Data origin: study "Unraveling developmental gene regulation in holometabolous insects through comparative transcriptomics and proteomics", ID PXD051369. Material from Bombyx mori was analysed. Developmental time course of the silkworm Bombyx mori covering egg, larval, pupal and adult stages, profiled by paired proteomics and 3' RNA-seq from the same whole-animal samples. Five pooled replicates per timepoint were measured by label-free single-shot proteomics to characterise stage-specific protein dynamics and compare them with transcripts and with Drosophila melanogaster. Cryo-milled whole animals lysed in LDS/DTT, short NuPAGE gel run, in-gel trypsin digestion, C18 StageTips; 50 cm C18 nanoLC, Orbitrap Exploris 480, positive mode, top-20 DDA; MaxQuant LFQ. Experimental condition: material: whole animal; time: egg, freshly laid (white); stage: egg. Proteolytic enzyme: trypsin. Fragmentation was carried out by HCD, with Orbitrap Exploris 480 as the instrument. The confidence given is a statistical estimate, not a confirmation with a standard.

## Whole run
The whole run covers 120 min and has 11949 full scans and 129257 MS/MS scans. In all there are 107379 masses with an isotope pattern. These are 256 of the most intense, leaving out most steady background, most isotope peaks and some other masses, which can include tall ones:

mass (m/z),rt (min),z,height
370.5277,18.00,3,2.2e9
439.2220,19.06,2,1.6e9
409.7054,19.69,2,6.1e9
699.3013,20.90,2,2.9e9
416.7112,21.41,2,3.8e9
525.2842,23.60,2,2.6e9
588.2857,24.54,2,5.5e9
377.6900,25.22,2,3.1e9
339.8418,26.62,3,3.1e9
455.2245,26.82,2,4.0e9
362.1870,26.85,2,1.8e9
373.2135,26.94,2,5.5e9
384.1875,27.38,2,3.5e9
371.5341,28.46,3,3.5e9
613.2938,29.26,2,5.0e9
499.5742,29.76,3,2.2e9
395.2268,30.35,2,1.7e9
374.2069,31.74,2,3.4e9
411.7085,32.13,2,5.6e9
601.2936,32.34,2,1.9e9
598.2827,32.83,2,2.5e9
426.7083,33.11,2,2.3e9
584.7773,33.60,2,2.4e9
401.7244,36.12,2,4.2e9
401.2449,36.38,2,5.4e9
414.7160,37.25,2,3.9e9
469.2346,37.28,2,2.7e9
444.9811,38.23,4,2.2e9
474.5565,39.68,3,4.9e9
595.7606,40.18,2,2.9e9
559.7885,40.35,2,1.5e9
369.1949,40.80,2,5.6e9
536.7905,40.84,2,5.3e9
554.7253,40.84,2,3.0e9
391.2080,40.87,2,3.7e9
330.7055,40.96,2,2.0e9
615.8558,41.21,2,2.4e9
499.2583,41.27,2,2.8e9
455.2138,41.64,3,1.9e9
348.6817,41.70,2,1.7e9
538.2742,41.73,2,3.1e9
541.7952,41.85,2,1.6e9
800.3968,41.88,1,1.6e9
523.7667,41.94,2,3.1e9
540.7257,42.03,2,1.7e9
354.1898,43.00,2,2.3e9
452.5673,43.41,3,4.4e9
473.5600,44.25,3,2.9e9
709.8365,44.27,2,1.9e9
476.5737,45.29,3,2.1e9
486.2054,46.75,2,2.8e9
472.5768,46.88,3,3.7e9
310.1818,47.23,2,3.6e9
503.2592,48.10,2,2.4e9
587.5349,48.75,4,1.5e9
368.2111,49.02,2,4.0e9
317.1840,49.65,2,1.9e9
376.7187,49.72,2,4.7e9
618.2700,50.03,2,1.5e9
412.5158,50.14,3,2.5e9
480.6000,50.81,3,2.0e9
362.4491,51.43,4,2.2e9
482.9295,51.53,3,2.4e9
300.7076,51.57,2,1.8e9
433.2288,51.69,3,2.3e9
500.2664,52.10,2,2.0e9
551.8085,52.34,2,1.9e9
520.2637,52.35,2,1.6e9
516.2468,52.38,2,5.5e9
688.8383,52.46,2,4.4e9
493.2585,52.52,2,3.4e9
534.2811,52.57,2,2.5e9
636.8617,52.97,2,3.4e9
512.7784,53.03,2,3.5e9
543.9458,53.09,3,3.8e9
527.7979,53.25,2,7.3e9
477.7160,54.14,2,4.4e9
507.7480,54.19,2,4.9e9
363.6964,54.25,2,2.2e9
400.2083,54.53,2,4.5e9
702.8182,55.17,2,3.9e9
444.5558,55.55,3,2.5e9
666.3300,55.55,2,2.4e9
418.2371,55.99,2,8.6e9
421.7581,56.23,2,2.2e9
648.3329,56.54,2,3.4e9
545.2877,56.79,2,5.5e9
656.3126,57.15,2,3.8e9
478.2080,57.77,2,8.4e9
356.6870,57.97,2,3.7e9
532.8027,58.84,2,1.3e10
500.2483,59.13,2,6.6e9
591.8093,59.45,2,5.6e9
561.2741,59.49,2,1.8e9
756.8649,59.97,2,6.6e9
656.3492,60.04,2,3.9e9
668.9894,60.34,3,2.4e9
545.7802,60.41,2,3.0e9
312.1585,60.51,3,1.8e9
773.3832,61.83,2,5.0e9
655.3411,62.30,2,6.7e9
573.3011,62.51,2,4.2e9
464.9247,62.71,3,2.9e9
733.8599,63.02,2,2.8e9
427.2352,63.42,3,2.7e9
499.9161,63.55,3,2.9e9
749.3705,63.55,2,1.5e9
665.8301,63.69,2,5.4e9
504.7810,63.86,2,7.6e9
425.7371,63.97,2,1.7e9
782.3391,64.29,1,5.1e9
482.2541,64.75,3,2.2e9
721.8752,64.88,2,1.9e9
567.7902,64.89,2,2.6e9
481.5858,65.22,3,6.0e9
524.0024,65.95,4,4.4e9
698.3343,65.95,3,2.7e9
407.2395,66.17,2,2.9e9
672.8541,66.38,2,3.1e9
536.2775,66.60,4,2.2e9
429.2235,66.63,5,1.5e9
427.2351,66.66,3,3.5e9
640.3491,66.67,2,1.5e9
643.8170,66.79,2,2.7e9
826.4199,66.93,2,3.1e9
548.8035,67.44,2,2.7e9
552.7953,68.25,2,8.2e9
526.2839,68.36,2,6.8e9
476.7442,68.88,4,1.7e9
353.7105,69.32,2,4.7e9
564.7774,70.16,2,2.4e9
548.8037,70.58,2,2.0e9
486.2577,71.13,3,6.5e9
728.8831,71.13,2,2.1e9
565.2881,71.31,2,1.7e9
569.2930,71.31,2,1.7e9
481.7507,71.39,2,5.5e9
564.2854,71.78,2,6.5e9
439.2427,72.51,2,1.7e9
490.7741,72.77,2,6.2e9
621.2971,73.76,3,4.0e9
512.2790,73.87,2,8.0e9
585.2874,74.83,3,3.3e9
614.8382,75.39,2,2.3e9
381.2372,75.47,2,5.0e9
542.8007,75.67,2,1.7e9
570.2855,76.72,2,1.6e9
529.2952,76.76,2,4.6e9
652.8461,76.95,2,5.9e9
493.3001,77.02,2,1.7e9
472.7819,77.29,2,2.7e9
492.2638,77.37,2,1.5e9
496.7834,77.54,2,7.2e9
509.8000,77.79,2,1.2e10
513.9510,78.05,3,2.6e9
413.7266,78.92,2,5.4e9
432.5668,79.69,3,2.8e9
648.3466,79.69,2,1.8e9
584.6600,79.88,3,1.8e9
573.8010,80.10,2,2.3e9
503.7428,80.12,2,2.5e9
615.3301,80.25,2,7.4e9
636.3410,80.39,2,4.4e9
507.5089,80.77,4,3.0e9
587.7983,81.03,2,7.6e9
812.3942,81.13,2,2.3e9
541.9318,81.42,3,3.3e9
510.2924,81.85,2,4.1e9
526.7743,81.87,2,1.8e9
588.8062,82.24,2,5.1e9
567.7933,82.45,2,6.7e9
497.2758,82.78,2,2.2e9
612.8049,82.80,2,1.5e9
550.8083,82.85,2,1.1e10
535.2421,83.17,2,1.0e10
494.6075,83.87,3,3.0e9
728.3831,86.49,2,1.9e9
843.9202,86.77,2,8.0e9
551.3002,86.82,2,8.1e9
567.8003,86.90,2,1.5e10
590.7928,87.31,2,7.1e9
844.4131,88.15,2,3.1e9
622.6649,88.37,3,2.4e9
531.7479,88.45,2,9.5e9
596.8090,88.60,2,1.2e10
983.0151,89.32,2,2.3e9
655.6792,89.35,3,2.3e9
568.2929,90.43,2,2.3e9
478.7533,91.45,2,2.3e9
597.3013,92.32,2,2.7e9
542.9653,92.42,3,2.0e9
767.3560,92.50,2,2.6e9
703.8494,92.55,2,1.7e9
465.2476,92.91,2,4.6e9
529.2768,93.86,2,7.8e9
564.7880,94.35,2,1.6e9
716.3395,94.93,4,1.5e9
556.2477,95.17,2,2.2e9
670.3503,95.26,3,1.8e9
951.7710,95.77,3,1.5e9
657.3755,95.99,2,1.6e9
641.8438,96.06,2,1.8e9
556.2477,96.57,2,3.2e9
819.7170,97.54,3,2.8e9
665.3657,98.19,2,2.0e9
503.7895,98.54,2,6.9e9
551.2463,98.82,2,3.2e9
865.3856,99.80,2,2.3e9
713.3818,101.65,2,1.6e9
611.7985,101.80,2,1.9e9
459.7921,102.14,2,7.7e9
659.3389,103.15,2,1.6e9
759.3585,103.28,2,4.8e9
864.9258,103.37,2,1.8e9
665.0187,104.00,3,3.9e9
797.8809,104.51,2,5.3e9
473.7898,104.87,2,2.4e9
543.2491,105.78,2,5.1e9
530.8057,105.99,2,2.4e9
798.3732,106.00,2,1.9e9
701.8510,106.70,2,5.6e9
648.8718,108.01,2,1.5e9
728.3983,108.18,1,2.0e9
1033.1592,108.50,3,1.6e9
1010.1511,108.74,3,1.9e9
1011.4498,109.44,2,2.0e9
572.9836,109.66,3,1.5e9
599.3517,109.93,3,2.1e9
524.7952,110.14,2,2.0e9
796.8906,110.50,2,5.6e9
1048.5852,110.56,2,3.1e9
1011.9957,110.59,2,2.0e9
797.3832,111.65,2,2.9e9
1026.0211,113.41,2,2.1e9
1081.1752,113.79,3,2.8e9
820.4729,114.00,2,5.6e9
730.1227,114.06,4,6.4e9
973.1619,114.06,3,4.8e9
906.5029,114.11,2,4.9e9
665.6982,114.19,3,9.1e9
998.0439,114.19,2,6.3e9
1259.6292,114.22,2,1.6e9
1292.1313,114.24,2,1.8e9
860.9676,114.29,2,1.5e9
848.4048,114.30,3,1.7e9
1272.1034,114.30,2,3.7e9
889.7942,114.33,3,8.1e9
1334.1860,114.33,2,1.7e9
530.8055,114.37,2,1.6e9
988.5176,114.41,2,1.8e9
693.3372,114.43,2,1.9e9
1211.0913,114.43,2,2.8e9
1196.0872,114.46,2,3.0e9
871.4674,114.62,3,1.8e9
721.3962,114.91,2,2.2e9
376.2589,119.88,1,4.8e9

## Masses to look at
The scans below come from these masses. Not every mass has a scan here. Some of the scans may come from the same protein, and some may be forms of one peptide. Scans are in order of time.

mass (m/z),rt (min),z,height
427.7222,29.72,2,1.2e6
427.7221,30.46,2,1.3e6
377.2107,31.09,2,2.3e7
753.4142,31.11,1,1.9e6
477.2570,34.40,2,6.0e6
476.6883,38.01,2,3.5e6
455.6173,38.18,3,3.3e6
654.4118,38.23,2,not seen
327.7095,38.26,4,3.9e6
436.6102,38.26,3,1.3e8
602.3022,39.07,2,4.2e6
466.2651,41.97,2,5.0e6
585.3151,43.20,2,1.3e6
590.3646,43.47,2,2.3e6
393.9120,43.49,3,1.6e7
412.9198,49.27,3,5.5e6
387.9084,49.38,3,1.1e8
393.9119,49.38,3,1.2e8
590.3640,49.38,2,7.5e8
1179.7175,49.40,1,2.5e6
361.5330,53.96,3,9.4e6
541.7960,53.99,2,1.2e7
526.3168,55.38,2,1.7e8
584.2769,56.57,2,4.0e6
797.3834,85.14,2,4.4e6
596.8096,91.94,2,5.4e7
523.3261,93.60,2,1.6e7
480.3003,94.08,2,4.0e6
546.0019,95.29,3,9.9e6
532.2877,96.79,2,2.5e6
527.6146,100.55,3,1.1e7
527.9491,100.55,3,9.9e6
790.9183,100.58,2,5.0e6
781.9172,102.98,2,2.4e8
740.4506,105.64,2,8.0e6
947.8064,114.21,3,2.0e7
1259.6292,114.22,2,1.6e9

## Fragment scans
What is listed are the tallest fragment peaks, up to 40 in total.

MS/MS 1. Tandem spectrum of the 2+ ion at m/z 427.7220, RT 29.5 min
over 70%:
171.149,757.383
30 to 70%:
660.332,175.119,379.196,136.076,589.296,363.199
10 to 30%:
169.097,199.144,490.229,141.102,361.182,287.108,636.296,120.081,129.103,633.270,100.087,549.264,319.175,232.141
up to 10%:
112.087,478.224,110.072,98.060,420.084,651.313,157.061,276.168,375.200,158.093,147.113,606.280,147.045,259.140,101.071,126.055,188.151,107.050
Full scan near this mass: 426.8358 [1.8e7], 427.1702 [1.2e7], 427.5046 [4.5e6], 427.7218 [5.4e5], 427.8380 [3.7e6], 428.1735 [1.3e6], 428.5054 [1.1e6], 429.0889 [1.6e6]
Matches:
1) PPAVEGER [confident, 99%]
Peak annotations: y1 = 175.119 | y3 = 361.182 | y4 = 490.229 | y5 = 589.296 | y6 = 660.332 | y7 = 757.383 | y7++ = 379.196 | y1-NH3 = 158.093 | imm R-NH3 = 112.087

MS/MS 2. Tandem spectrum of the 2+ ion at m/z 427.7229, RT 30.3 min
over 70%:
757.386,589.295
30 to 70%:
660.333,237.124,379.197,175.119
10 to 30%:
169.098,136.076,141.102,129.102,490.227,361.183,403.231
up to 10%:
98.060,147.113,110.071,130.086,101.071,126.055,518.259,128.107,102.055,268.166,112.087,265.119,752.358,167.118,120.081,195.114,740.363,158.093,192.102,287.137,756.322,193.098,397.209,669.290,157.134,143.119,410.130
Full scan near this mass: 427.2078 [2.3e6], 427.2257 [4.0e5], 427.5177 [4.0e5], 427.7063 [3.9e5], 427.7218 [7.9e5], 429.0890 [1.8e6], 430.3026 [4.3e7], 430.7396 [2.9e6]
The same precursor as scan 1. Shared peaks include scan 1's y1, y3, y4, y5, y6, y7 and y7++.
Matches:
1) PPAVEGER [confident, 99%]
Peak annotations: y1 = 175.119 | y3 = 361.183 | y4 = 490.227 | y5 = 589.295 | y6 = 660.333 | y7 = 757.386 | y7++ = 379.197 | b2 = 195.114 | y1-NH3 = 158.093 | y2-NH3 = 287.137 | y7-NH3 = 740.363 | a2 = 167.118 | internal PA-CO = 141.102 | internal PA = 169.098 | internal PAV = 268.166 | internal PAVE = 397.209 | imm E = 102.055 | imm R-NH3 = 112.087

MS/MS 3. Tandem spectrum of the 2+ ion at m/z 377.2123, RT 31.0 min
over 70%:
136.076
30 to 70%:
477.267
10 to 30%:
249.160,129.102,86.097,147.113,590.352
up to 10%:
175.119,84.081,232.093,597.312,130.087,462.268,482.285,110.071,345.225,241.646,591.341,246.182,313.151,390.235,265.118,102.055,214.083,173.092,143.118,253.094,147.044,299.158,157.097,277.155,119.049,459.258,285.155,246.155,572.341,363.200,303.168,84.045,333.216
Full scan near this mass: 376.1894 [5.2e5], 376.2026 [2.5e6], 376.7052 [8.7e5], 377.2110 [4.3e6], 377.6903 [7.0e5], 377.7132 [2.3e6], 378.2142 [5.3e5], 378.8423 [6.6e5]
Matches:
1) YLSGSVK [confident, 98%]
Peak annotations: y1 = 147.113 | y2 = 246.182 | y3 = 333.216 | y4 = 390.235 | y5 = 477.267 | y6 = 590.352 | b2 = 277.155 | y1-H2O = 129.102 | y1-NH3 = 130.087 | y5-H2O = 459.258 | y6-H2O = 572.341 | a2 = 249.160 | internal SGS-H2O = 214.083 | internal SGS = 232.093 | imm K-NH3 = 84.081 | imm L/I = 86.097 | imm Y = 136.076

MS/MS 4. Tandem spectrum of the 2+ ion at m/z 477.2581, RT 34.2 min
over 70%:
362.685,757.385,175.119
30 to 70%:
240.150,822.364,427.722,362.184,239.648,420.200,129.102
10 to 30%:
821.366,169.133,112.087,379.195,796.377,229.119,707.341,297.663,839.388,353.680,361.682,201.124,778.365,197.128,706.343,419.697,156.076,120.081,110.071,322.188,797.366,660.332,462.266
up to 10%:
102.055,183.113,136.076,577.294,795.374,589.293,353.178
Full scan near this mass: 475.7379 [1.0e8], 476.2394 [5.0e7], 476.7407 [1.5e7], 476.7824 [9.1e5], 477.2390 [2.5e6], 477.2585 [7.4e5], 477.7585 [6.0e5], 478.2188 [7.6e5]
Against scan 2, this peptide measures about 99.07 Da heavier. The peaks in common include scan 2's y1, y5, y6, y7 and y7++.
Matches:
1) VPPAVEGER [probable, 85%]
Peak annotations: y1 = 175.119 | y5 = 589.293 | y6 = 660.332 | y7 = 757.385 | y7++ = 379.195 | y8++ = 427.722 | b2 = 197.128 | a2 = 169.133 | imm E = 102.055 | imm R-NH3 = 112.087

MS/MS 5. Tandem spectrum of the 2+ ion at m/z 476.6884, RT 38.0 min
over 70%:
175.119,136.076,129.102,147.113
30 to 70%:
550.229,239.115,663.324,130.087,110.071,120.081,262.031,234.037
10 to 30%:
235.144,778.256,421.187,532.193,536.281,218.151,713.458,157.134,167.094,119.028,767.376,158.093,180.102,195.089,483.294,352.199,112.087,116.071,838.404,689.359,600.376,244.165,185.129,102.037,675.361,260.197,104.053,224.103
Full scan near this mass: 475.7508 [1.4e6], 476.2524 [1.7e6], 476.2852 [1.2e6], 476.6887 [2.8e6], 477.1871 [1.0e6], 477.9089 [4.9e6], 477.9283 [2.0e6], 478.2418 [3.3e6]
Matches: no reliable match

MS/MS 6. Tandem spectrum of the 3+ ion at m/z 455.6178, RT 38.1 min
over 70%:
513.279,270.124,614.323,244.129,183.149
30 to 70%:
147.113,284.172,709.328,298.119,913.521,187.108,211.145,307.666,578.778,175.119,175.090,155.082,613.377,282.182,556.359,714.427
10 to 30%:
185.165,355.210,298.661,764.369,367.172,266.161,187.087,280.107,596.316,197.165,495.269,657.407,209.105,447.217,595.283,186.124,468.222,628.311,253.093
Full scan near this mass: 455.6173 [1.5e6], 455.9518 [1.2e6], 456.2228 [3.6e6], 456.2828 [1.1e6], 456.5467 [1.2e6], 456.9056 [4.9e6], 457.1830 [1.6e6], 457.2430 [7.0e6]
Matches:
1) KIPIAQTGPVRK[Carbamidomethyl] [unlikely, 20%]
2) K[Carbamidomethyl]IPIAQTGPVRK [unlikely, 5%]
Peak annotations, assuming the first: y4 = 556.359 | y5 = 613.377 | y6 = 714.427 | y8 = 913.521 | y1-H2O = 186.124 | y1-NH3 = 187.108

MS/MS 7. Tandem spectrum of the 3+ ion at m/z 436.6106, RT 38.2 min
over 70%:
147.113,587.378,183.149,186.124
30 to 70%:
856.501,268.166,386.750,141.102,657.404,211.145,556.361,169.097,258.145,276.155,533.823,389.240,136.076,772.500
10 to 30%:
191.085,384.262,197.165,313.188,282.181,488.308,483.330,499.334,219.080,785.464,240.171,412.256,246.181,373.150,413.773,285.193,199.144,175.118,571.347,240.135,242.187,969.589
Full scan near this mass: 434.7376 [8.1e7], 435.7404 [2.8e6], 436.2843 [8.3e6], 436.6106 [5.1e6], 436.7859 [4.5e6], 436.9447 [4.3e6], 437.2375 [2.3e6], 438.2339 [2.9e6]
Matches:
1) KIPIAQTGPVRK [confident, 99%]
Peak annotations: y1 = 147.113 | y4 = 499.334 | y5 = 556.361 | y6 = 657.404 | y7 = 785.464 | y8 = 856.501 | y9 = 969.589 | y10++ = 533.823 | b2 = 242.187 | internal PIA = 282.181 | internal IAQ = 313.188

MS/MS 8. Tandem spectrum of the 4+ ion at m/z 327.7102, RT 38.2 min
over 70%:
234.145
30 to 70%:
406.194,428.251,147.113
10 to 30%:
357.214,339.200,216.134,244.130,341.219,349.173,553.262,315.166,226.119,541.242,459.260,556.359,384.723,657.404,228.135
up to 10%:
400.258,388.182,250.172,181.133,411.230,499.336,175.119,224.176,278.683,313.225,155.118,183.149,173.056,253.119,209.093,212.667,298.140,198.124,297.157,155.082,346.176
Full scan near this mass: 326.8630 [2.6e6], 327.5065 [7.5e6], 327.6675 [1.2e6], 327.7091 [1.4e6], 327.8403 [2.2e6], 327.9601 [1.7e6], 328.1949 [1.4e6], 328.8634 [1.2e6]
Same neutral mass as scan 7, in a different charge state and at about the same time. Shared peaks include that scan's y1, y4, y5 and y6.
Matches:
1) KIPIAQTGPVRK [probable, 90%]
Peak annotations: y1 = 147.113 | y4 = 499.336 | y4++ = 250.172 | y5 = 556.359 | y5++ = 278.683 | y6 = 657.404 | y7-NH3++ = 384.723 | b2-H2O = 224.176

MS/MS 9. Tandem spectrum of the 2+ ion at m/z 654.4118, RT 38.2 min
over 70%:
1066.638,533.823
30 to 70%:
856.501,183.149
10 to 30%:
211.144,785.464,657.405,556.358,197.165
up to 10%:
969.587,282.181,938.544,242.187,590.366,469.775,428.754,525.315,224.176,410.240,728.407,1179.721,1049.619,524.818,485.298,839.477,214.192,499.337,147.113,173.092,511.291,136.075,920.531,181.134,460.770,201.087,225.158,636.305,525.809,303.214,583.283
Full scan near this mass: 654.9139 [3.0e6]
Same neutral mass as scan 7, at another charge and at about the same time. Shared peaks include scan 7's y1, y4, y5, y6, y7, y8, y9 and y10++.
Matches:
1) KIPIAQTGPVRK [confident, 99%]
Peak annotations: y1 = 147.113 | y2 = 303.214 | y4 = 499.337 | y5 = 556.358 | y6 = 657.405 | y7 = 785.464 | y8 = 856.501 | y8++ = 428.754 | y9 = 969.587 | y9++ = 485.298 | y10 = 1066.638 | y10++ = 533.823 | y11 = 1179.721 | y11++ = 590.366 | b2 = 242.187 | y8-NH3 = 839.477 | y10-NH3 = 1049.619 | y10-H2O++ = 524.818 | y10-NH3++ = 525.315 | b2-H2O = 224.176 | b2-NH3 = 225.158 | a2 = 214.192 | internal IP-CO = 183.149 | internal IP = 211.144 | internal PIA = 282.181 | internal PIAQ = 410.240 | internal PIAQT = 511.291

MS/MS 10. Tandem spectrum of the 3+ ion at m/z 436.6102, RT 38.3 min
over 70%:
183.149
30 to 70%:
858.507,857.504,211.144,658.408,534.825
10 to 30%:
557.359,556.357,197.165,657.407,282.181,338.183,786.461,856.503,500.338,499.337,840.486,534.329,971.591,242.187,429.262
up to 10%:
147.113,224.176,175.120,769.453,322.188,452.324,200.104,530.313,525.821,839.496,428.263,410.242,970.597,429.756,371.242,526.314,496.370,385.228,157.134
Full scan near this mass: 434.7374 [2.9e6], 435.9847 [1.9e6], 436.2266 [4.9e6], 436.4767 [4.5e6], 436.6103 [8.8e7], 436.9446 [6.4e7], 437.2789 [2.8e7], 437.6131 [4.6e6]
Same neutral mass as scan 9, in a different charge state and at about the same time. Recurring here: scan 9's b2, y1, y4, y5, y6 and y8.
Matches:
1) KIPIAQTGPVRK [confident, 99%]
Peak annotations: y1 = 147.113 | y4 = 499.337 | y5 = 556.357 | y6 = 657.407 | y8 = 856.503 | b2 = 242.187 | b4 = 452.324 | b2-H2O = 224.176

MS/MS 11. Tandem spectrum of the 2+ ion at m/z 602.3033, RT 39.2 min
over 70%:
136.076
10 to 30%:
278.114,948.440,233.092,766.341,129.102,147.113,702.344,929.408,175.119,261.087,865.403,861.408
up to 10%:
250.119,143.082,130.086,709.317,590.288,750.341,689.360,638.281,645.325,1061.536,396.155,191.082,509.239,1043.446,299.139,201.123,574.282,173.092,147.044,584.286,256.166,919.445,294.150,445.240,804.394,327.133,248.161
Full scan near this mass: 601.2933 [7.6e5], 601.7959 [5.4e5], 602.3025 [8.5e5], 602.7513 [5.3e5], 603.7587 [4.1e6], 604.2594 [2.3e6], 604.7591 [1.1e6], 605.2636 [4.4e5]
Matches:
1) AALSGDVTEQGR [confident, 99%]
Peak annotations: y1 = 175.119 | y5 = 590.288 | y6 = 689.360 | y7 = 804.394 | y8 = 861.408 | y9 = 948.440 | b2 = 143.082 | b3 = 256.166

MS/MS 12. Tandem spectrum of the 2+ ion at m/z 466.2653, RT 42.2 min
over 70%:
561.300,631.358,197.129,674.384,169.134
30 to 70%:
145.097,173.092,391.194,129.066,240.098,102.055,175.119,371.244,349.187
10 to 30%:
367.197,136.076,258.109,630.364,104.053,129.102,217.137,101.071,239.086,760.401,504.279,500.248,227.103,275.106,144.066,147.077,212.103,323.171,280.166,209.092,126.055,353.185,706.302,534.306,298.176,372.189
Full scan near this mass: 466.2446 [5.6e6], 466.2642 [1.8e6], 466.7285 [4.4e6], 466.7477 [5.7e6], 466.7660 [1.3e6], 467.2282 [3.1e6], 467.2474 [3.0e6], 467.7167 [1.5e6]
Matches:
1) KEIGLSER [probable, 95%]
Peak annotations: y1 = 175.119 | y3 = 391.194 | y4 = 504.279 | y5 = 561.300 | y6 = 674.384 | imm E = 102.055

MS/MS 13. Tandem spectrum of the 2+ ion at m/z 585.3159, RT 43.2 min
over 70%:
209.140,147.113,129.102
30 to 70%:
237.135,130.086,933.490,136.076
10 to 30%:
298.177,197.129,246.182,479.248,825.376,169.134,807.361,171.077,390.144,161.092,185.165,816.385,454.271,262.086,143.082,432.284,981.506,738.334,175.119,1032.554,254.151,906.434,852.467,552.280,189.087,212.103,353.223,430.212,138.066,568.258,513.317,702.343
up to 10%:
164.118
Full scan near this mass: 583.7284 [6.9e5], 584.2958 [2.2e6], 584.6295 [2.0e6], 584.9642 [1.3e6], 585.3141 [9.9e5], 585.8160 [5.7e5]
Matches:
1) HVDTVADSVVK [probable, 90%]
Peak annotations: y1 = 147.113 | y2 = 246.182 | y4 = 432.284 | y9 = 933.490 | y10 = 1032.554 | b2 = 237.135 | b5 = 552.280 | b8 = 825.376 | y1-H2O = 129.102 | y1-NH3 = 130.086 | b8-H2O = 807.361 | b9-H2O = 906.434 | a2 = 209.140

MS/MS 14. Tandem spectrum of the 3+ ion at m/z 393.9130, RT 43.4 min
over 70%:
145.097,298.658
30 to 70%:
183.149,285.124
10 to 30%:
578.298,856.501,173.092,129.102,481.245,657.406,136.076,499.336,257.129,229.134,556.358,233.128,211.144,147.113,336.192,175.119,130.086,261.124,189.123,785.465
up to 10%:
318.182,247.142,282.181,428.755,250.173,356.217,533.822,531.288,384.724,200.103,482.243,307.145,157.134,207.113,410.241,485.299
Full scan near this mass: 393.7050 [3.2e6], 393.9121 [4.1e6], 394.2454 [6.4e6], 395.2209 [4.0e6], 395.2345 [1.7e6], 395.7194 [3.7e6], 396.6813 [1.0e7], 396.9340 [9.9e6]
Against scan 10, the neutral mass is about 128.09 Da lighter. The peaks in common include scan 10's y1, y4, y5, y6 and y8.
Matches:
1) IPIAQTGPVRK [confident, 99%]
Peak annotations: y1 = 147.113 | y4 = 499.336 | y4++ = 250.173 | y5 = 556.358 | y6 = 657.406 | y7 = 785.465 | y8 = 856.501 | y8++ = 428.755 | y9++ = 485.299 | y10++ = 533.822 | y10+++ = 356.217 | b2 = 211.144 | y1-H2O = 129.102 | y1-NH3 = 130.086 | y7-NH3++ = 384.724 | a2 = 183.149 | internal PIA = 282.181 | internal PIAQ = 410.241

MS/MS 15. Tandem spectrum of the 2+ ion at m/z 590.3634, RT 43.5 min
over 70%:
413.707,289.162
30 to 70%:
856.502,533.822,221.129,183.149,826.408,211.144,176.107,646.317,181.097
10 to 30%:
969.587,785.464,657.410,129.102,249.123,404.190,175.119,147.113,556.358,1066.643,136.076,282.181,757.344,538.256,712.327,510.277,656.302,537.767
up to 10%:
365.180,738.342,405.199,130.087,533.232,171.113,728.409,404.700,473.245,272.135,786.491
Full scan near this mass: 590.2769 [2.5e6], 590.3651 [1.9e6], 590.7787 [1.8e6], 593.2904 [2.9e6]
The same neutral mass as scan 14, at another charge and at about the same time. Shared peaks include scan 14's b2, y1, y5, y6, y7, y8 and y10++.
Matches:
1) IPIAQTGPVRK [confident, 99%]
Peak annotations: y1 = 147.113 | y5 = 556.358 | y6 = 657.410 | y7 = 785.464 | y8 = 856.502 | y9 = 969.587 | y10 = 1066.643 | y10++ = 533.822 | b2 = 211.144 | y1-H2O = 129.102 | y1-NH3 = 130.087 | a2 = 183.149 | internal PIA = 282.181

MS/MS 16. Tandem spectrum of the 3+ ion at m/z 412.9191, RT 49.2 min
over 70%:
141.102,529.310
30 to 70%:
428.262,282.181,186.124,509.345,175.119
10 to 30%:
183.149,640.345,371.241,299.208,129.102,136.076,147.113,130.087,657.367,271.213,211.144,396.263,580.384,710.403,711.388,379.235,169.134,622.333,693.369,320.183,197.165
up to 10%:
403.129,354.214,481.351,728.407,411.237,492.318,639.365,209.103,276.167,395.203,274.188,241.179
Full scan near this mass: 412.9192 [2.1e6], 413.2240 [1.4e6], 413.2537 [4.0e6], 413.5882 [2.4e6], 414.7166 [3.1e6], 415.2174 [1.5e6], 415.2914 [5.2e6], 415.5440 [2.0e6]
Matches:
1) [Carbamidomethyl]-KIPIAQTGPVR [possible, 60%]
2) K[Carbamidomethyl]IPIAQTGPVR [unlikely, 15%]
Peak annotations, assuming the first: y1 = 175.119 | y2 = 274.188 | y3 = 371.241 | y4 = 428.262 | y5 = 529.310 | y6 = 657.367 | y7 = 728.407 | b1 = 186.124 | b2 = 299.208 | b3 = 396.263 | b4 = 509.345 | b5 = 580.384 | y3-NH3 = 354.214 | y4-NH3 = 411.237 | y6-NH3 = 640.345 | y6-H2O++ = 320.183 | b2-NH3 = 282.181 | b2-H2O++ = 141.102 | b3-NH3 = 379.235 | b4-NH3 = 492.318 | a2 = 271.213 | a4 = 481.351 | internal IP-CO = 183.149 | internal IP = 211.144

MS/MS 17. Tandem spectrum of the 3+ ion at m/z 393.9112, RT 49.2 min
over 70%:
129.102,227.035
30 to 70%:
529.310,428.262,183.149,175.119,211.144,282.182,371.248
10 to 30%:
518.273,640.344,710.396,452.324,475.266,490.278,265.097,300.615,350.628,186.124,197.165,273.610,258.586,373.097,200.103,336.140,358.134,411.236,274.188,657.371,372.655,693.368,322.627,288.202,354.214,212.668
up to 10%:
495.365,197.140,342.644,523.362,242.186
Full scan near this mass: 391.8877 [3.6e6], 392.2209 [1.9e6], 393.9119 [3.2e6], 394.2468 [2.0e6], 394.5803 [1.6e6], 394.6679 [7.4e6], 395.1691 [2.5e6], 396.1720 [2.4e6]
Relative to scan 10, this peptide measures about 128.10 Da lighter. Recurring here: that scan's b2 and b4. Moved by the same mass: that scan's y5 to 428.262 (y4 here), y6 to 529.310 (y5 here).
Matches:
1) KIPIAQTGPVR [confident, 99%]
Peak annotations: y1 = 175.119 | y2 = 274.188 | y3++ = 186.124 | y4 = 428.262 | y5 = 529.310 | y6 = 657.371 | b2 = 242.186 | b4 = 452.324 | b5 = 523.362 | y3-NH3 = 354.214 | y4-NH3 = 411.236 | y6-NH3 = 640.344 | y7-H2O = 710.396 | a5 = 495.365 | internal PIA = 282.182

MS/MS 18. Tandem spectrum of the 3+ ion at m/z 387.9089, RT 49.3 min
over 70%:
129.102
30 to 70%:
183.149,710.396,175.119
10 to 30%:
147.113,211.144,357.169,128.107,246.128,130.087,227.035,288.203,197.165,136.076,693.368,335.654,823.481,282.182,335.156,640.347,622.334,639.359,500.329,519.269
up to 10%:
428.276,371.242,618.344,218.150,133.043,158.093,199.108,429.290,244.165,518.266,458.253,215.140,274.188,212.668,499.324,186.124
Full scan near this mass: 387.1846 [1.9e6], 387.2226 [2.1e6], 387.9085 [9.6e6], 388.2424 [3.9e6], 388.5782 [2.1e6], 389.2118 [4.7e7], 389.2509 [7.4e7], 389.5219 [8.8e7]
Relative to scan 17, the neutral mass is about 18.01 Da lighter. The peaks in common include that scan's y1, y2 and y3++. Shifted by that mass: scan 17's y6 to 639.359.
Matches:
1) KIPIAQT[Dehydrated]GPVR [probable, 85%]
Peak annotations: y1 = 175.119 | y2 = 274.188 | y3 = 371.242 | y3++ = 186.124 | y6 = 639.359 | y7 = 710.396 | y8 = 823.481 | y1-NH3 = 158.093 | y6-NH3 = 622.334 | y7-NH3 = 693.368 | b4-NH3++ = 218.150 | internal PIA = 282.182

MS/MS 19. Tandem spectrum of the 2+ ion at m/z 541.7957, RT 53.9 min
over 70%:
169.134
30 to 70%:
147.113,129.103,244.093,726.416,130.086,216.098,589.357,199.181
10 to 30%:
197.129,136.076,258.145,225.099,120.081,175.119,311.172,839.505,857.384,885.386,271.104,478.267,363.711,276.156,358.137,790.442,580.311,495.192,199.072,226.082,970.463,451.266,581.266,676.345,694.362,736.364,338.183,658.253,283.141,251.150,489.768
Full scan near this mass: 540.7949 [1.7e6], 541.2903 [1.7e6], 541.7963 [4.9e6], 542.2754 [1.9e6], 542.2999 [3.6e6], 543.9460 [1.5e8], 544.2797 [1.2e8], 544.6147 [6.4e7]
Matches:
1) NELHSLLEK [confident, 99%]
Peak annotations: y1 = 147.113 | y2 = 276.156 | y5 = 589.357 | y6 = 726.416 | y6++ = 363.711 | y7 = 839.505 | b2 = 244.093 | b5 = 581.266 | y1-H2O = 129.103 | y1-NH3 = 130.086 | y2-H2O = 258.145 | b2-H2O = 226.082 | b6-H2O = 676.345 | a2 = 216.098 | internal LHS = 338.183 | internal LHSL = 451.266

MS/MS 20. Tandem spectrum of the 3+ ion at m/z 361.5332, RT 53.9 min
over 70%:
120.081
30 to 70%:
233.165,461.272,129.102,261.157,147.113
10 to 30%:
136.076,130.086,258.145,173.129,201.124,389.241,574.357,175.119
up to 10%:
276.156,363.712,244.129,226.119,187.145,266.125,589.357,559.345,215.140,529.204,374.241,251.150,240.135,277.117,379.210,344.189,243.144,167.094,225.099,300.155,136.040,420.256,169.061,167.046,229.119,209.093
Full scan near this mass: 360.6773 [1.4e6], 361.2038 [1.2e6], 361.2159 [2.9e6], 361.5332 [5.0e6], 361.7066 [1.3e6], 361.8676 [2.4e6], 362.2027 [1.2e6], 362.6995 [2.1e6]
Same neutral mass as scan 19, in a different charge state and at about the same time. The peaks in common include scan 19's y1, y2, y5 and y6++.
Matches:
1) NELHSLLEK [probable, 90%]
2) HLENSLIEK [unlikely, 5%]
Peak annotations, assuming the first: y1 = 147.113 | y2 = 276.156 | y3 = 389.241 | y5 = 589.357 | y6++ = 363.712 | y7++ = 420.256 | y1-H2O = 129.102 | y1-NH3 = 130.086 | y2-H2O = 258.145

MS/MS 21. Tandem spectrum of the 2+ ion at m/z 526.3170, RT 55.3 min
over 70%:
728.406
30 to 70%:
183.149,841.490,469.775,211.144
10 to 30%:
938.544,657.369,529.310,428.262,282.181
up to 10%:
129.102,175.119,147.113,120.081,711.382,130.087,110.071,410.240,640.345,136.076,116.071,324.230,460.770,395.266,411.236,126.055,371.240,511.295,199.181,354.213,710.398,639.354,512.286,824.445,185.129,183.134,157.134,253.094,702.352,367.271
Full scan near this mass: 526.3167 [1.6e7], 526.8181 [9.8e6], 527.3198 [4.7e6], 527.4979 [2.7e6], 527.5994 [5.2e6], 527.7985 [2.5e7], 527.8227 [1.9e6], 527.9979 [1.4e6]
Against scan 17, this peptide measures about 128.09 Da lighter. The peaks in common include scan 17's y1, y4, y5 and y6. Moved by the same mass: scan 17's b4 to 324.230 (b3 here), b5 to 395.266 (b4 here).
Matches:
1) IPIAQTGPVR [confident, 99%]
Peak annotations: y1 = 175.119 | y3 = 371.240 | y4 = 428.262 | y5 = 529.310 | y6 = 657.369 | y7 = 728.406 | y8 = 841.490 | y9 = 938.544 | y9++ = 469.775 | b2 = 211.144 | b3 = 324.230 | b4 = 395.266 | y3-NH3 = 354.213 | y4-NH3 = 411.236 | y5-H2O = 511.295 | y5-NH3 = 512.286 | y6-H2O = 639.354 | y6-NH3 = 640.345 | y7-H2O = 710.398 | y7-NH3 = 711.382 | y9-H2O++ = 460.770 | a2 = 183.149 | a4 = 367.271 | internal IA-CO = 157.134 | internal IA = 185.129 | internal PIA = 282.181 | internal PIAQ = 410.240

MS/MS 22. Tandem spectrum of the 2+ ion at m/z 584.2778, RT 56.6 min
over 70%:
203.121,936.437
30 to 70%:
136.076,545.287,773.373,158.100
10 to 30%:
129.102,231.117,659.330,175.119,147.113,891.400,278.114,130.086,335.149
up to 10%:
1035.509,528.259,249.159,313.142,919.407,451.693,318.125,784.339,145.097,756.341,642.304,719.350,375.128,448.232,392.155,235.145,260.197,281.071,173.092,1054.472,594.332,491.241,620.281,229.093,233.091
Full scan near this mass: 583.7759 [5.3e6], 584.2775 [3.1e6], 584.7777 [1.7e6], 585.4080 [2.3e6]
Matches:
1) LYGDVEMAGGR [probable, 90%]
Peak annotations: y1 = 175.119 | y5 = 491.241 | y6 = 620.281 | y7 = 719.350 | y9 = 891.400 | y10 = 1054.472 | a2 = 249.159 | imm Y = 136.076
Likely interfering peptide: MVYNNPIC[Carbamidomethyl]R (2+, m/z 583.78): b2 = 231.117 | y2 = 335.149 | y3 = 448.232 | y4 = 545.287 | y5 = 659.330 | y6 = 773.373 | y7 = 936.437 | y8 = 1035.509

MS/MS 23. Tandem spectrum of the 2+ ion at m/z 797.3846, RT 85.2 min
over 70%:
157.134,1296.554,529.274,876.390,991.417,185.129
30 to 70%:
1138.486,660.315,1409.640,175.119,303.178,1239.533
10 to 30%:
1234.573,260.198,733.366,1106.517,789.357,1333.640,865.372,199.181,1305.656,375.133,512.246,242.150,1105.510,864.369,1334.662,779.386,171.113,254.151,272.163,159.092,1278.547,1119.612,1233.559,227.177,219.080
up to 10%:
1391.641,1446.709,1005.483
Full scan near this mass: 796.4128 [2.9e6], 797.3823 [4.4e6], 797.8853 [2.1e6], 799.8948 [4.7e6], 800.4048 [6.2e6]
Matches:
1) AILGTFDSEMPEQR [confident, 99%]
Peak annotations: y1 = 175.119 | y2 = 303.178 | y4 = 529.274 | y5 = 660.315 | y6 = 789.357 | y7 = 876.390 | y8 = 991.417 | y9 = 1138.486 | y10 = 1239.533 | y11 = 1296.554 | y12 = 1409.640 | b2 = 185.129 | y4-NH3 = 512.246 | y11-H2O = 1278.547 | y12-H2O = 1391.641 | a2 = 157.134 | internal LG = 171.113 | internal IL-CO = 199.181 | internal IL = 227.177 | internal LGT-H2O = 254.151 | internal LGT = 272.163

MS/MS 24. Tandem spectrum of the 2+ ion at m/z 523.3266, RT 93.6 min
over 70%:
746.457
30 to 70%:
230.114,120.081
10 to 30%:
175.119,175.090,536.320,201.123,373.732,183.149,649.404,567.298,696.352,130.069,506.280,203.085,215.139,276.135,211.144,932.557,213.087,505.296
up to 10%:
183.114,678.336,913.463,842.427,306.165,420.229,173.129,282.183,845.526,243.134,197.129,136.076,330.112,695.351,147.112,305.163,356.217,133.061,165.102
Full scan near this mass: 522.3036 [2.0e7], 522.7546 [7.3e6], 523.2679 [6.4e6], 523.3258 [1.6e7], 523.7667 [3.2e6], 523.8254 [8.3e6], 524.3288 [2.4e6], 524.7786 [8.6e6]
Matches:
1) LSVPLYVVR [confident, 99%]
Peak annotations: y1 = 175.119 | y4 = 536.320 | y5 = 649.404 | y6 = 746.457 | y6++ = 373.732 | y7 = 845.526 | y8 = 932.557 | b2 = 201.123 | b2-H2O = 183.114 | b3-H2O = 282.183 | a2 = 173.129 | internal PL-CO = 183.149 | internal VP = 197.129 | internal PL = 211.144 | imm Y = 136.076

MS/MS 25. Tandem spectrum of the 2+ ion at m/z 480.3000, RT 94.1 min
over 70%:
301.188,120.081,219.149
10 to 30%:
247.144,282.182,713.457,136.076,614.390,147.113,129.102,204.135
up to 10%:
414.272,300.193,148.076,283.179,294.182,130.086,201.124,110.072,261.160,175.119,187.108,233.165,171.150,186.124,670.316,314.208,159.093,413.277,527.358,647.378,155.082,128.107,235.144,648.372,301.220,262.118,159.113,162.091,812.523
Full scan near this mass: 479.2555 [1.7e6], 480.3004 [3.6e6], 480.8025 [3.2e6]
Matches:
1) FVVSLLPGK [confident, 99%]
Peak annotations: y1 = 147.113 | y2 = 204.135 | y3 = 301.188 | y4 = 414.272 | y5 = 527.358 | y6 = 614.390 | y7 = 713.457 | y8 = 812.523 | b2 = 247.144 | y1-H2O = 129.102 | y1-NH3 = 130.086 | y2-H2O = 186.124 | y2-NH3 = 187.108 | y3-H2O = 283.179 | a2 = 219.149 | internal PG = 155.082 | internal SL = 201.124 | internal VSL-H2O = 282.182 | internal VSL = 300.193 | internal SLL = 314.208 | internal VSLL = 413.277 | imm F = 120.081

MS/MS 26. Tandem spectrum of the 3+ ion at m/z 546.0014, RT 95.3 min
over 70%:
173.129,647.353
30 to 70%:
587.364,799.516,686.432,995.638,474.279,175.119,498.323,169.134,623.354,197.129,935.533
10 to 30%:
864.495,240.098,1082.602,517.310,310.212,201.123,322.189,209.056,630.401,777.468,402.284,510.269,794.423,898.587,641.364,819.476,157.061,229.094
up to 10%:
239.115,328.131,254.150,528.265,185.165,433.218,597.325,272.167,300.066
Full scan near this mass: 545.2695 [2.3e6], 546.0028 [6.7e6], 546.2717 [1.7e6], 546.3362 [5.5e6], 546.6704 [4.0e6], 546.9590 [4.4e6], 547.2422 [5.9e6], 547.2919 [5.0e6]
Matches:
1) QQLTGIPVLVLGNKR [confident, 99%]
Peak annotations: y1 = 175.119 | y4 = 474.279 | y5 = 587.364 | y6 = 686.432 | y7 = 799.516 | y8 = 898.587 | y9 = 995.638 | y9++ = 498.323 | b6 = 641.364 | b2-H2O = 239.115 | b2-NH3 = 240.098 | b5-H2O = 510.269 | b6-H2O = 623.354 | b8-H2O = 819.476 | internal PV-CO = 169.134 | internal PV = 197.129 | internal IPV = 310.212
Likely interfering peptide: SLNNQFASFIDKVR (3+, m/z 546.96): b2 = 201.123 | y3 = 402.284 | y4 = 517.310 | y6 = 777.468 | y7 = 864.495 | y8 = 935.533 | y9 = 1082.602

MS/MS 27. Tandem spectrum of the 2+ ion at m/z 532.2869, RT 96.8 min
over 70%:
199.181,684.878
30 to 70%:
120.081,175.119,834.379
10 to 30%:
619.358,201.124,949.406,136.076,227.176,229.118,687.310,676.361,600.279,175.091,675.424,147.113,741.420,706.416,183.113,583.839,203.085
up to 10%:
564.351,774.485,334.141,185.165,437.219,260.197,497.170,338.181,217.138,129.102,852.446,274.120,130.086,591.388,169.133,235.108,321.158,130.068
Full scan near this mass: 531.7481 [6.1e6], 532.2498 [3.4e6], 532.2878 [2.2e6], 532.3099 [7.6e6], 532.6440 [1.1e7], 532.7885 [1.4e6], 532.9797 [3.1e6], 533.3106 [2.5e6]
Matches:
1) EDLDAFLIK [probable, 90%]
Peak annotations: y1 = 147.113 | y2 = 260.197 | y5 = 591.388 | y6 = 706.416 | y1-H2O = 129.102 | y1-NH3 = 130.086 | imm F = 120.081
Likely interfering peptide: IDFSYFDR (2+, m/z 531.75): y1 = 175.119 | b2 = 229.118 | y4 = 600.279 | y5 = 687.310 | y6 = 834.379 | y7 = 949.406

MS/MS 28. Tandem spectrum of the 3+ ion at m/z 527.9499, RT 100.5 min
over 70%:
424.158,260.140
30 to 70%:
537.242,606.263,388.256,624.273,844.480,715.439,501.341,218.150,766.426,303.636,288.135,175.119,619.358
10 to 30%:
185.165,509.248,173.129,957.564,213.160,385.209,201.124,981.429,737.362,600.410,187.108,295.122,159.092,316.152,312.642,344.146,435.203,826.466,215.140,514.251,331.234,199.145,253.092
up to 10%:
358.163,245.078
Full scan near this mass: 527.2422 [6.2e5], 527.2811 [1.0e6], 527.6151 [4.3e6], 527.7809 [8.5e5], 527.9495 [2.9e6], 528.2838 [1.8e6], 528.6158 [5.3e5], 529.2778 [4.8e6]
Matches:
1) HN[Deamidated]GNISLEDVIGIAK at M+1 [probable, 85%]
Peak annotations: y2 = 218.150 | y3 = 331.234 | y4 = 388.256 | y5 = 501.341 | y6 = 600.410 | y7 = 715.439 | y8 = 844.480 | y9 = 957.564 | b2 = 253.092 | b4 = 424.158 | b5 = 537.242 | b6 = 624.273 | b6++ = 312.642 | b7 = 737.362 | b9 = 981.429 | y2-NH3 = 201.124 | y8-H2O = 826.466 | b6-H2O = 606.263 | b6-H2O++ = 303.636 | a5 = 509.248 | internal VI-CO = 185.165 | internal VI = 213.160 | internal ED = 245.078 | internal EDV = 344.146 | internal LED = 358.163 | internal DVIG = 385.209

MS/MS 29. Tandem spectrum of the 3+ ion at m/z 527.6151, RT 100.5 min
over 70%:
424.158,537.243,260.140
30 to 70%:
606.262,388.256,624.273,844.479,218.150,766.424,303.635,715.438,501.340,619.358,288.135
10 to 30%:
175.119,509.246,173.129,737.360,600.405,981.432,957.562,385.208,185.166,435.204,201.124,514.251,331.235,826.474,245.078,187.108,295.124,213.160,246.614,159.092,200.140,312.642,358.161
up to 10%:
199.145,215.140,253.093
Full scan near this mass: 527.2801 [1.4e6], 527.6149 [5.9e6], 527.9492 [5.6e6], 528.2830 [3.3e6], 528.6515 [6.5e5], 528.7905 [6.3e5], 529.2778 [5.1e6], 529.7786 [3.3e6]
Matches:
1) HN[Deamidated]GNISLEDVIGIAK [probable, 95%]
Peak annotations: y2 = 218.150 | y3 = 331.235 | y4 = 388.256 | y5 = 501.340 | y6 = 600.405 | y7 = 715.438 | y8 = 844.479 | y9 = 957.562 | b2 = 253.093 | b4 = 424.158 | b5 = 537.243 | b6 = 624.273 | b6++ = 312.642 | b7 = 737.360 | b9 = 981.432 | y2-H2O = 200.140 | y2-NH3 = 201.124 | y8-H2O = 826.474 | b6-H2O = 606.262 | b6-H2O++ = 303.635 | a5 = 509.246 | internal VI-CO = 185.166 | internal VI = 213.160 | internal ED = 245.078 | internal LED = 358.161 | internal DVIG = 385.208

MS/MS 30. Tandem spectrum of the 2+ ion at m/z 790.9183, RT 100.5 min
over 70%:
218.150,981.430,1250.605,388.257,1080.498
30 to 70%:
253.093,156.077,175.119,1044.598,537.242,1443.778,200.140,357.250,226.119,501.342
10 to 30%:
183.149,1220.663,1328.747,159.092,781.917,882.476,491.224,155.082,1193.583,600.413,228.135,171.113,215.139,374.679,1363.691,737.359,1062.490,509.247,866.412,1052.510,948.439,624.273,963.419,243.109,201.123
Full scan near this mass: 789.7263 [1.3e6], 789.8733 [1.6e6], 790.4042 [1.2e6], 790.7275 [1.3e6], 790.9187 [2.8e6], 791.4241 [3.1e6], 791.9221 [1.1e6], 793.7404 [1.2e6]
The same neutral mass as scan 29, at another charge and at about the same time. The peaks in common include that scan's b5, b6, b7, b9, y2, y4, y5 and y6.
Matches:
1) HN[Deamidated]GNISLEDVIGIAK [confident, 99%]
Peak annotations: y2 = 218.150 | y4 = 388.257 | y5 = 501.342 | y6 = 600.413 | y10 = 1044.598 | y13 = 1328.747 | y14 = 1443.778 | b2 = 253.093 | b5 = 537.242 | b6 = 624.273 | b7 = 737.359 | b9 = 981.430 | b10 = 1080.498 | b11 = 1193.583 | b12 = 1250.605 | b13 = 1363.691 | y2-H2O = 200.140 | y2-NH3 = 201.123 | b9-H2O = 963.419 | b10-H2O = 1062.490 | a5 = 509.247 | a10 = 1052.510 | parent-H2O++ = 781.917 | internal IG = 171.113 | internal NI = 228.135

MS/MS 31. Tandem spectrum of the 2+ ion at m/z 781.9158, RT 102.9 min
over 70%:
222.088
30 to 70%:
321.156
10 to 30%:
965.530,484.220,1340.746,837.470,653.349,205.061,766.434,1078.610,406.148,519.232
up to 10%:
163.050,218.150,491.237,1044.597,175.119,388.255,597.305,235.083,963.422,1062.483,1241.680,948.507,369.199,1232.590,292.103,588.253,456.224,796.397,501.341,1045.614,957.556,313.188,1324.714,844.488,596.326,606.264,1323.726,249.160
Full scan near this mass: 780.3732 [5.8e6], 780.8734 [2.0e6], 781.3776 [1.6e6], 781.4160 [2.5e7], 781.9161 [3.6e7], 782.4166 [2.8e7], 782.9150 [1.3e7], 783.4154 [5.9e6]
Against scan 30, the neutral mass is about 18.01 Da lighter. The peaks in common include that scan's y2, y4, y5 and y10. Shifted by that mass: that scan's b2 to 235.083, b5 to 519.232, b6 to 606.264, b9 to 963.422, b10 to 1062.483.
Matches:
1) HN[Ammonia-loss]GNISLEDVIGIAK [likely, 70%]
Peak annotations: y2 = 218.150 | y4 = 388.255 | y5 = 501.341 | y8 = 844.488 | y9 = 957.556 | y10 = 1044.597 | b2 = 235.083 | b3 = 292.103 | b4 = 406.148 | b5 = 519.232 | b6 = 606.264 | b9 = 963.422 | b10 = 1062.483 | b12 = 1232.590 | b6-H2O = 588.253 | a5 = 491.237

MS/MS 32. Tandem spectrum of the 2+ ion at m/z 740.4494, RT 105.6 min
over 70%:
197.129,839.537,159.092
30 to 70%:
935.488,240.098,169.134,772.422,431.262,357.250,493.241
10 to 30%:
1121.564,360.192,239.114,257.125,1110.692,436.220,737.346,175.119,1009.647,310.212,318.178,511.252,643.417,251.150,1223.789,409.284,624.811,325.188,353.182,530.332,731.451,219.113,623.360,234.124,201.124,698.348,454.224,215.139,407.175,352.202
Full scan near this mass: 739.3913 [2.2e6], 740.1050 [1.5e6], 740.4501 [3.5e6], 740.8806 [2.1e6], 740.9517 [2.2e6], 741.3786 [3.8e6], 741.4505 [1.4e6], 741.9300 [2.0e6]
Compared with scan 26, the neutral mass is about 156.10 Da lighter. Moved by the same mass: scan 26's y4 to 318.178 (y3 here), y5 to 431.262 (y4 here), y6 to 530.332 (y5 here), y7 to 643.417 (y6 here), y9 to 839.537 (y8 here).
Matches:
1) QQLTGIPVLVLGNK [confident, 99%]
Peak annotations: y3 = 318.178 | y4 = 431.262 | y5 = 530.332 | y6 = 643.417 | y8 = 839.537 | y10 = 1009.647 | y11 = 1110.692 | b2 = 257.125 | b2-H2O = 239.114 | b2-NH3 = 240.098 | b3-H2O = 352.202 | b3-NH3 = 353.182 | b5-NH3 = 511.252 | b6-H2O = 623.360 | parent-H2O++ = 731.451 | internal IPV = 310.212 | internal PVLV = 409.284

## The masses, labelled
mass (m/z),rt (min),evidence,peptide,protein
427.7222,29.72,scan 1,PPAVEGER,Hsp19.9
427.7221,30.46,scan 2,PPAVEGER,Hsp19.9
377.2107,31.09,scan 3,YLSGSVK,RpL12
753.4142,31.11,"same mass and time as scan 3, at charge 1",YLSGSVK,RpL12
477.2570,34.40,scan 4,VPPAVEGER,Hsp19.9
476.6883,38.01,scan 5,unknown,-
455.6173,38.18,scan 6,KIPIAQTGPVRK[Carbamidomethyl] (only a guess),"Hsp19.9, if the peptide is right"
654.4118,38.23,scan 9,KIPIAQTGPVRK,Hsp19.9
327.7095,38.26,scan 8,KIPIAQTGPVRK,Hsp19.9
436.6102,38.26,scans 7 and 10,KIPIAQTGPVRK,Hsp19.9
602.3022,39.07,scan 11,AALSGDVTEQGR,Carboxylesterase type B domain-containing protein (A0A8R1WI06)
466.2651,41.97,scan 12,KEIGLSER,TOP2
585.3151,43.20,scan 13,HVDTVADSVVK,TOP2
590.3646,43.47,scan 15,IPIAQTGPVRK,Hsp19.9
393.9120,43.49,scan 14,IPIAQTGPVRK,Hsp19.9
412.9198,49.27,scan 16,[Carbamidomethyl]-KIPIAQTGPVR (uncertain),"Hsp19.9, if the peptide is right"
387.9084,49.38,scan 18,KIPIAQT[Dehydrated]GPVR,Hsp19.9
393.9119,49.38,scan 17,KIPIAQTGPVR,Hsp19.9
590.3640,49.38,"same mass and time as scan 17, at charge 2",KIPIAQTGPVR,Hsp19.9
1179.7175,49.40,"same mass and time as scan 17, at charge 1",KIPIAQTGPVR,Hsp19.9
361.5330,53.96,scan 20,NELHSLLEK,Uncharacterized protein (A0A8R2G9S0)
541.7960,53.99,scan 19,NELHSLLEK,Uncharacterized protein (A0A8R2G9S0)
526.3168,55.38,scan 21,IPIAQTGPVR,Hsp19.9
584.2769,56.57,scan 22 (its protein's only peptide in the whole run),LYGDVEMAGGR,INTS8 TPR repeats domain-containing protein (A0A8R2M2P9) (rests on one peptide)
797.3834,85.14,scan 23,AILGTFDSEMPEQR,Carboxylesterase type B domain-containing protein (A0A8R1WI06)
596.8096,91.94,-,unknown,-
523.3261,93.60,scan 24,LSVPLYVVR,Carboxylesterase type B domain-containing protein (A0A8R1WI06)
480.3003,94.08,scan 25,FVVSLLPGK,TOP2
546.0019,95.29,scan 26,QQLTGIPVLVLGNKR,Uncharacterized protein (A0A8R2G9S0)
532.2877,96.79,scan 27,EDLDAFLIK,TOP2
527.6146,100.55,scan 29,HN[Deamidated]GNISLEDVIGIAK,RpL12
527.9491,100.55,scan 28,HN[Deamidated]GNISLEDVIGIAK at M+1,RpL12
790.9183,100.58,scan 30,HN[Deamidated]GNISLEDVIGIAK,RpL12
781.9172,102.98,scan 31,HN[Ammonia-loss]GNISLEDVIGIAK (uncertain),"RpL12, if the peptide is right"
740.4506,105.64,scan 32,QQLTGIPVLVLGNK,Uncharacterized protein (A0A8R2G9S0)
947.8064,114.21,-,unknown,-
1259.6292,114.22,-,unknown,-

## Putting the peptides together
- Scans 1, 2, 4, 7, 8, 9, 10, 14, 15, 17, 18 and 21: 6 peptides of Heat shock protein hsp 19.9 (Hsp19.9, Q5R1P7). These scans cover residues 146-166 of its 177 residues. Scans 6 and 16 may belong here too.
- Scans 3, 28, 29 and 30: 2 peptides of Large ribosomal subunit protein uL11 (RpL12, Q5UAS7). These scans cover residues 100-114 and 124-130 of its 164 residues. Scan 31 may belong here too.
- Scans 11, 23 and 24: 3 peptides of Carboxylesterase type B domain-containing protein (A0A8R1WI06). These scans cover residues 54-65, 646-654 and 675-688 of its 746 residues.
- Scans 12, 13, 25 and 27: 4 peptides of DNA topoisomerase 2 (TOP2, O16140). These scans cover residues 334-344, 684-691, 974-982 and 1190-1198 of its 1547 residues.
- Scans 19, 20, 26 and 32: 3 peptides of Uncharacterized protein (692858, A0A8R2G9S0). These scans cover residues 109-132 of its 662 residues.